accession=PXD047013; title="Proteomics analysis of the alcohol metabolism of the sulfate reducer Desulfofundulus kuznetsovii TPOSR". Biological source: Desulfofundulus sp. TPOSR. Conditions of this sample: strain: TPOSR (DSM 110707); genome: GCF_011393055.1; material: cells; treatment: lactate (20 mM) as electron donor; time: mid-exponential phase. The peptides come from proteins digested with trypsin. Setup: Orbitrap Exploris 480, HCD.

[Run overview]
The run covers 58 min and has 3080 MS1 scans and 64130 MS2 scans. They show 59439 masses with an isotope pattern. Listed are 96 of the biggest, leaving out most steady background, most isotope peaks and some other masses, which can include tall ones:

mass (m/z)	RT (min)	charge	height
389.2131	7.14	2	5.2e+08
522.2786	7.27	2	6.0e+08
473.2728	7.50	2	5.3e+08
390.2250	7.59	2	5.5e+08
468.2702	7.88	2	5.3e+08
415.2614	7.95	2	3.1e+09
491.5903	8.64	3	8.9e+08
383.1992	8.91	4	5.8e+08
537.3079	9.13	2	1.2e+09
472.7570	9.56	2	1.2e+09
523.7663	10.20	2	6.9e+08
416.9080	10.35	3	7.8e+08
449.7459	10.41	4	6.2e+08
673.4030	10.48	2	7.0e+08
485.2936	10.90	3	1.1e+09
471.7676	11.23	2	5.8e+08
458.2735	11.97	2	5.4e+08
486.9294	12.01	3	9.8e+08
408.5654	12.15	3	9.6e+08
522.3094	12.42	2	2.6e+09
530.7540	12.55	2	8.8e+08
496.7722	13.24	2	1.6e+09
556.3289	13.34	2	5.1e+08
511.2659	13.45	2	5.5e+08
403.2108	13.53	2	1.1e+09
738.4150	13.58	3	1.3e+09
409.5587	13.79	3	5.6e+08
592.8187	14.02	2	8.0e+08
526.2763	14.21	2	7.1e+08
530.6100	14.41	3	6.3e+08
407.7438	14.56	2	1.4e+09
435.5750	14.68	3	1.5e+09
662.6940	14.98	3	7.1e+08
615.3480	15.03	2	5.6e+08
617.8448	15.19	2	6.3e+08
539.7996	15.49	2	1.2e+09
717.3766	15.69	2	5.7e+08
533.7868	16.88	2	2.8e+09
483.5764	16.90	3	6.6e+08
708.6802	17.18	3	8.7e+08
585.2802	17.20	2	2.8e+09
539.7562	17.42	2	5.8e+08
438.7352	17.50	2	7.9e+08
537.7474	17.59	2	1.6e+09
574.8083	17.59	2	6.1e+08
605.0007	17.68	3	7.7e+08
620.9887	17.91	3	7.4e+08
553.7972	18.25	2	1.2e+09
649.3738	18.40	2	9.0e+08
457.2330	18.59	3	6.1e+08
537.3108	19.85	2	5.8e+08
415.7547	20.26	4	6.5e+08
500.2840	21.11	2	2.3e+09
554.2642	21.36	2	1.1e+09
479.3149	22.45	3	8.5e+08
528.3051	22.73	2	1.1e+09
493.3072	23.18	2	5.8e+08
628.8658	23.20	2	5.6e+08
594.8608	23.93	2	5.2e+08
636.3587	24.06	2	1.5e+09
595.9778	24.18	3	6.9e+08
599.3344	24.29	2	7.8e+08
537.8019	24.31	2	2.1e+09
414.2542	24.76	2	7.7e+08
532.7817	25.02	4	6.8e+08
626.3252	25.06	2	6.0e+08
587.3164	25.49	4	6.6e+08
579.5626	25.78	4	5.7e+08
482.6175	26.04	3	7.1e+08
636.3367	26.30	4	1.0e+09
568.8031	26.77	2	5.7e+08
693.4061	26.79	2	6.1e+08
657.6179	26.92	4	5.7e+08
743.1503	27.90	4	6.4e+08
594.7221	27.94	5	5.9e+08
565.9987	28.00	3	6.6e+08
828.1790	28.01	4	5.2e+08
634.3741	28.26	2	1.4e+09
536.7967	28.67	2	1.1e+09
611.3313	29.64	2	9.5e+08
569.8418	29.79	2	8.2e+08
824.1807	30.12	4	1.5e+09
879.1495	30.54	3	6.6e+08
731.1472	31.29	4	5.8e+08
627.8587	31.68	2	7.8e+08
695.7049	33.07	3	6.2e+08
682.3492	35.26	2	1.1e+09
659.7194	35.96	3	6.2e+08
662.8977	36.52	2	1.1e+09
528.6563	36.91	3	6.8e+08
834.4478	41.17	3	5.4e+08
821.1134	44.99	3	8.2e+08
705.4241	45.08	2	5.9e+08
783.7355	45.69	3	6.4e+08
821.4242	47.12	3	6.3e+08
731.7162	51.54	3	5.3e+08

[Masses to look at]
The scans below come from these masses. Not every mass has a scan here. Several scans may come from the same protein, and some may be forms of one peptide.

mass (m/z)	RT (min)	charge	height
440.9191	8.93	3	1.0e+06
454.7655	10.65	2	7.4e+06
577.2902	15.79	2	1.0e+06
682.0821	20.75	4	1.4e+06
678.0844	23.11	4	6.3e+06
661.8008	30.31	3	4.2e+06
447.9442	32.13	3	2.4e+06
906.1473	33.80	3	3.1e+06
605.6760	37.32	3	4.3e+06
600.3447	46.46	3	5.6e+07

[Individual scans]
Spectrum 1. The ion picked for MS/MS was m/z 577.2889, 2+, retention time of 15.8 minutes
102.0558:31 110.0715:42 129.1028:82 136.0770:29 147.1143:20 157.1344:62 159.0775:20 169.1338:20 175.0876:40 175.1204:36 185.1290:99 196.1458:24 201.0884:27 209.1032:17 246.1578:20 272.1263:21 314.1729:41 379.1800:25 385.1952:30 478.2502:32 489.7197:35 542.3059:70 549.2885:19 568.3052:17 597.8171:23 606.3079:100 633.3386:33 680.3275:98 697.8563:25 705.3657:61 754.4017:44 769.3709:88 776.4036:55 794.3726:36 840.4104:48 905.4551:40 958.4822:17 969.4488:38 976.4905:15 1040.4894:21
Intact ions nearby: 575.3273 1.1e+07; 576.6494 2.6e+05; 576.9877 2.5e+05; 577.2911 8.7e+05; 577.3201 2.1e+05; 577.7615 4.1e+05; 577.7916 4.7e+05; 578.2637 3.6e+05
Proposed sequence: LAEAYGAVGM[Oxidation]R (0.99)
From: Acetolactate synthase (SAMN02745219_01104, A0A1M6E5E3, Desulfofundulus thermosubterraneus)
Peak labels: 175.1204: y1, 379.1800: y3, 478.2502: y4, 549.2885: y5, 606.3079: y6, 769.3709: y7, 385.1952: y7++, 840.4104: y8, 969.4488: y9, 1040.4894: y10, 185.1290: b2, 314.1729: b3, 542.3059: y6-CH4SO, 905.4551: y9-CH4SO, 976.4905: y10-CH4SO, 157.1344: a2, 272.1263: AEA internal, 102.0558: Imm-E, 136.0770: Imm-Y

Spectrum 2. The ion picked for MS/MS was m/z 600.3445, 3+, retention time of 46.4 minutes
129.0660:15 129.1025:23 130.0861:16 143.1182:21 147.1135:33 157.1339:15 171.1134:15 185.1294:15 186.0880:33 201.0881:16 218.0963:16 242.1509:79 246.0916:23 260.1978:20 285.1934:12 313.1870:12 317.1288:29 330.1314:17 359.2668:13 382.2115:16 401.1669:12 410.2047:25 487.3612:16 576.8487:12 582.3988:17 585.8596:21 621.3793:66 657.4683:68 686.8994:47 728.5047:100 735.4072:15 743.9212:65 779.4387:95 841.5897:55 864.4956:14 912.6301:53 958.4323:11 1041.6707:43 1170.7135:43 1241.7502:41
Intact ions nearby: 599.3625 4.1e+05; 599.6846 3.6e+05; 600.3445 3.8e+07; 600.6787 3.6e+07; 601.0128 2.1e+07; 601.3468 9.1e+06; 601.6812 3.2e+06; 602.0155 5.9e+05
Proposed sequence: AGLANMAEEALAGLKVIK (0.99)
From: Uncharacterized protein (SAMN02745219_03056, A0A1M6L4V5, Desulfofundulus thermosubterraneus)
Peak labels: 147.1135: y1, 260.1978: y2, 359.2668: y3, 487.3612: y4, 657.4683: y6, 728.5047: y7, 841.5897: y8, 912.6301: y9, 1041.6707: y10, 1170.7135: y11, 585.8596: y11++, 1241.7502: y12, 621.3793: y12++, 686.8994: y13++, 743.9212: y14++, 779.4387: y15++, 864.4956: y17++, 129.0660: b2, 242.1509: b3, 313.1870: b4, 958.4323: b10, 129.1025: y1-H2O, 130.0861: y1-NH3, 735.4072: y14-NH3++, 410.2047: b5-NH3, 285.1934: a4, 143.1182: GL-CO internal, 157.1339: LA-CO internal, 171.1134: GL internal, 185.1294: LA internal, 186.0880: AN internal, 201.0881: AE internal, 218.0963: NM-CO internal, 246.0916: NM internal, 317.1288: ANM internal, 330.1314: AEE internal, 401.1669: AEEA internal

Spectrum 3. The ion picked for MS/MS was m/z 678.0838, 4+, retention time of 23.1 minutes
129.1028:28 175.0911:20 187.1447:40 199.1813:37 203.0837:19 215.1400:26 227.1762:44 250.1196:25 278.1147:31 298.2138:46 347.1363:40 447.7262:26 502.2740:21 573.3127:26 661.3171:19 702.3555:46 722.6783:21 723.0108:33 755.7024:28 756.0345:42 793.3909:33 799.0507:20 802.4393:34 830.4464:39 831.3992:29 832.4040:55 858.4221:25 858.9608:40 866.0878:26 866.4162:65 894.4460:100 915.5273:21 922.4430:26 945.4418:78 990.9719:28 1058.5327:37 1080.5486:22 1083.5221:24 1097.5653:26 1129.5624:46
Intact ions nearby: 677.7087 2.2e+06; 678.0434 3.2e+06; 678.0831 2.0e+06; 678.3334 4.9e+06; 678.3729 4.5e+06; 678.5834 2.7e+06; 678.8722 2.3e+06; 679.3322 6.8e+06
Proposed sequence: ITTEVGQHQMWAAHYYTYTRPR (0.90)
From: Acetolactate synthase (SAMN02745219_01104, A0A1M6E5E3, Desulfofundulus thermosubterraneus)
Peak labels: 858.4221: y13++, 922.4430: y14++, 990.9719: y15++, 1083.5221: y17++, 722.6783: y17+++, 755.7024: y18+++, 832.4040: y20+++, 866.0878: y21+++, 215.1400: b2, 187.1447: a2, 723.0108: y17+++ 13C, 756.0345: y18+++ 13C, 866.4162: y21+++ 13C
Probably mixed in: LLALNEEAAAGGAR (2+), giving 227.1762: b2, 298.2138: b3, 502.2740: y6, 573.3127: y7, 702.3555: y8, 831.3992: y9, 945.4418: y10, 1058.5327: y11, 1129.5624: y12

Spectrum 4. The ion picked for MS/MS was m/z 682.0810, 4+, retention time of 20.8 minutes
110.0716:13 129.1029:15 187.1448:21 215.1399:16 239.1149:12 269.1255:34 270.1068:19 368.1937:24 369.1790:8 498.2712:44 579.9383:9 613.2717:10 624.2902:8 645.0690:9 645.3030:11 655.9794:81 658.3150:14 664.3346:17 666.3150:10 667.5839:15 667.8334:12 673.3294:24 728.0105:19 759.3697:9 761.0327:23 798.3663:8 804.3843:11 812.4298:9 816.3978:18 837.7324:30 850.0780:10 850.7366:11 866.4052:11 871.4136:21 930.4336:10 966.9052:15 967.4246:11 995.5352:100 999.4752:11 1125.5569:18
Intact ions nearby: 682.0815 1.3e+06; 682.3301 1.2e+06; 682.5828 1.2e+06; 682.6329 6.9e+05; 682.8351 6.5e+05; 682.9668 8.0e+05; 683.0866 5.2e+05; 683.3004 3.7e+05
Against scan 3, the neutral mass is about 15.99 Da heavier. Recurring here: scan 3's b2. Shifted by that mass, divided by the ion's charge: that scan's y13++ to 866.4052, y14++ to 930.4336, y17+++ to 728.0105, y18+++ to 761.0327, y20+++ to 837.7324.
Proposed sequence: ITTEVGQHQM[Oxidation]WAAHYYTYTRPR (0.90)
From: Acetolactate synthase (SAMN02745219_01104, A0A1M6E5E3, Desulfofundulus thermosubterraneus)
Peak labels: 664.3346: y10++, 866.4052: y13++, 930.4336: y14++, 666.3150: y15+++, 728.0105: y17+++, 761.0327: y18+++, 837.7324: y20+++, 871.4136: y21+++, 215.1399: b2, 187.1448: a2, 110.0716: Imm-H

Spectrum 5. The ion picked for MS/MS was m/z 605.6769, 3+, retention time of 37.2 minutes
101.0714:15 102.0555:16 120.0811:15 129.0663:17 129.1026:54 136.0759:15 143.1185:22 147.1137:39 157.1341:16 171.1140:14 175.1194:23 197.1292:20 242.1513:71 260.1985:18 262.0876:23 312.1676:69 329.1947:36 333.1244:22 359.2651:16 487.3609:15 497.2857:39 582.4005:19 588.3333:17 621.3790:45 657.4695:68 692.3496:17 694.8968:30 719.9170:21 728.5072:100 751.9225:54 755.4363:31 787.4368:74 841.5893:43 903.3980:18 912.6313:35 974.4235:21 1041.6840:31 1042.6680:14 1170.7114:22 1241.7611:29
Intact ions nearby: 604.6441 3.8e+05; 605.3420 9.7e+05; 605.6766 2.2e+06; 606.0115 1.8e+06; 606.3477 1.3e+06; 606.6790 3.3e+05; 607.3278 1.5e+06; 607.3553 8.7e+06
Relative to scan 2, this peptide measures about 16.00 Da heavier. The peaks in common include scan 2's y6, y7, y8, y9, y10, y11, y12 and y12++. Shifted by that mass, divided by the ion's charge: scan 2's b10 to 974.4235, y13++ to 694.8968, y14++ to 751.9225, y15++ to 787.4368.
Proposed sequence: AGLANM[Oxidation]AEEALAGLKVIK (0.99)
From: Uncharacterized protein (SAMN02745219_03056, A0A1M6L4V5, Desulfofundulus thermosubterraneus)
Peak labels: 147.1137: y1, 260.1985: y2, 359.2651: y3, 487.3609: y4, 657.4695: y6, 728.5072: y7, 841.5893: y8, 912.6313: y9, 1041.6840: y10, 1170.7114: y11, 1241.7611: y12, 621.3790: y12++, 694.8968: y13++, 751.9225: y14++, 787.4368: y15++, 129.0663: b2, 242.1513: b3, 903.3980: b9, 974.4235: b10, 129.1026: y1-H2O, 719.9170: y14-CH4SO++, 755.4363: y15-CH4SO++, 101.0714: a2, 143.1185: GL-CO internal, 171.1140: GL internal, 262.0876: NM[Oxidation] internal, 333.1244: ANM[Oxidation] internal, 102.0555: Imm-E

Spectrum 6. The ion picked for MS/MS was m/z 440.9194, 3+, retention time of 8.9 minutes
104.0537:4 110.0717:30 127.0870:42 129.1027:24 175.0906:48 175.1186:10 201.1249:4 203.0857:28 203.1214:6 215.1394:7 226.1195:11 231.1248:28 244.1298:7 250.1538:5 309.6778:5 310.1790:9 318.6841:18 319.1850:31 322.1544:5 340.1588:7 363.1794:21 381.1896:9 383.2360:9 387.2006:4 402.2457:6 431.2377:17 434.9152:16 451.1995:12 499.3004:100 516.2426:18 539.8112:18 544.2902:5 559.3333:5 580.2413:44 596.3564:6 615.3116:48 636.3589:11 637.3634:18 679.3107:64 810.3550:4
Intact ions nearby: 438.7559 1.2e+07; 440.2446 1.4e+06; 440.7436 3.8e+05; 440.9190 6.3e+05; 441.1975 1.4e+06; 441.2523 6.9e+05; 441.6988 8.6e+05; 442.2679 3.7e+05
Proposed sequence: EIYRVTKGQAR (0.90)
From: Acetolactate synthase (SAMN02745219_01104, A0A1M6E5E3, Desulfofundulus thermosubterraneus)
Peak labels: 175.1186: y1, 431.2377: y4, 559.3333: y5, 539.8112: y9++, 596.3564: y10++, 544.2902: b4-H2O, 215.1394: a2, 434.9152: precursor-H2O+++
Probably mixed in: AMVEEM[Oxidation]R (2+), giving 203.0857: b2, 322.1544: y2, 451.1995: y3, 580.2413: y4, 679.3107: y5, 810.3550: y6

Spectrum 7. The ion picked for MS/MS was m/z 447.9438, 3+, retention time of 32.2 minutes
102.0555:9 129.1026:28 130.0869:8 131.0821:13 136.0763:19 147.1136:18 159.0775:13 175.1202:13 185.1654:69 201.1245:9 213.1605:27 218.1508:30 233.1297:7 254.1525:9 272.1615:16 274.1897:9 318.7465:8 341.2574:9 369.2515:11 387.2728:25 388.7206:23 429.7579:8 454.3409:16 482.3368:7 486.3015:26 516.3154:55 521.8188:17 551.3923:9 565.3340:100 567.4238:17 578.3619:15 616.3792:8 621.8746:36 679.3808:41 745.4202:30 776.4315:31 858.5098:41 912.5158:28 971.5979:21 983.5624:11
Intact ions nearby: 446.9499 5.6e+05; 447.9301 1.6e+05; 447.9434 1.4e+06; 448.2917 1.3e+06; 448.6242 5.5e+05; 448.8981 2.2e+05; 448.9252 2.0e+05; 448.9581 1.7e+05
Proposed sequence: VLSALIERLEAK (0.99)
From: Acetolactate synthase (SAMN02745219_01104, A0A1M6E5E3, Desulfofundulus thermosubterraneus)
Peak labels: 147.1136: y1, 218.1508: y2, 616.3792: y5, 745.4202: y6, 858.5098: y7, 429.7579: y7++, 971.5979: y8, 486.3015: y8++, 521.8188: y9++, 565.3340: y10++, 621.8746: y11++, 213.1605: b2, 129.1026: y1-H2O, 130.0869: y1-NH3, 201.1245: y2-NH3, 185.1654: a2, 131.0821: SA-CO internal, 159.0775: SA internal, 254.1525: LSA-H2O internal, 272.1615: LSA internal, 102.0555: Imm-E
Probably mixed in: LKVILPYEIVR (3+), giving 175.1202: y1, 274.1897: y2, 341.2574: b3, 387.2728: y3, 454.3409: b4, 516.3154: y4, 567.4238: b5, 679.3808: y5, 776.4315: y6

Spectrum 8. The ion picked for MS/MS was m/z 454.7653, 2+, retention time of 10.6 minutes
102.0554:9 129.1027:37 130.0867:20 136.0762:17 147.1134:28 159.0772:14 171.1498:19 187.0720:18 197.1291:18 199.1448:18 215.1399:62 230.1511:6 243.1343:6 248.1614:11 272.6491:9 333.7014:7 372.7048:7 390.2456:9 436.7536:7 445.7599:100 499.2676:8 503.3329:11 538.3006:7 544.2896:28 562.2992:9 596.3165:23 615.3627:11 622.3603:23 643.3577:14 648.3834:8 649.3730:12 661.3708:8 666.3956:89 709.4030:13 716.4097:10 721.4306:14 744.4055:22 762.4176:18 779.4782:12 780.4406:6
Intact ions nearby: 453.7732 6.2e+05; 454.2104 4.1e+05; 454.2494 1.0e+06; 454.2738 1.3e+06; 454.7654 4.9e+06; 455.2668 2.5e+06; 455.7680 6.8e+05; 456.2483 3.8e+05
Against scan 6, this peptide measures about 412.22 Da lighter. Moved by the same mass, divided by the ion's charge: that scan's y5 to 147.1134 (y1 here), y9++ to 333.7014 (y5++ here), y10++ to 390.2456 (y6++ here).
Proposed sequence: EIYRVTK (0.99)
From: Acetolactate synthase (SAMN02745219_01104, A0A1M6E5E3, Desulfofundulus thermosubterraneus)
Peak labels: 147.1134: y1, 248.1614: y2, 503.3329: y4, 666.3956: y5, 333.7014: y5++, 779.4782: y6, 390.2456: y6++, 243.1343: b2, 562.2992: b4, 661.3708: b5, 762.4176: b6, 129.1027: y1-H2O, 130.0867: y1-NH3, 230.1511: y2-H2O, 648.3834: y5-H2O, 649.3730: y5-NH3, 544.2896: b4-H2O, 272.6491: b4-H2O++, 643.3577: b5-H2O, 744.4055: b6-H2O, 372.7048: b6-H2O++, 102.0554: a1, 215.1399: a2, 445.7599: precursor-H2O++, 136.0762: Imm-Y

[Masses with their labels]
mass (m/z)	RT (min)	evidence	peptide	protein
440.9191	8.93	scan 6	EIYRVTKGQAR	Acetolactate synthase (A0A1M6E5E3)
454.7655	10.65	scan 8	EIYRVTK	Acetolactate synthase (A0A1M6E5E3)
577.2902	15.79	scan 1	LAEAYGAVGM[Oxidation]R	Acetolactate synthase (A0A1M6E5E3)
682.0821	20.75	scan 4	ITTEVGQHQM[Oxidation]WAAHYYTYTRPR	Acetolactate synthase (A0A1M6E5E3)
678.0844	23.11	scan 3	ITTEVGQHQMWAAHYYTYTRPR	Acetolactate synthase (A0A1M6E5E3)
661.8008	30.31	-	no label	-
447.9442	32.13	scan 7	VLSALIERLEAK	Acetolactate synthase (A0A1M6E5E3)
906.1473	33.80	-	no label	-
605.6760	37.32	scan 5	AGLANM[Oxidation]AEEALAGLKVIK	Uncharacterized protein (A0A1M6L4V5)
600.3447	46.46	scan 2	AGLANMAEEALAGLKVIK	Uncharacterized protein (A0A1M6L4V5)

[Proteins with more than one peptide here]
- Scans 1, 3, 4, 6, 7 and 8: 5 peptides of Acetolactate synthase (SAMN02745219_01104, A0A1M6E5E3, Desulfofundulus thermosubterraneus). These scans cover residues 323-334, 368-400 and 494-504 of its 552 residues.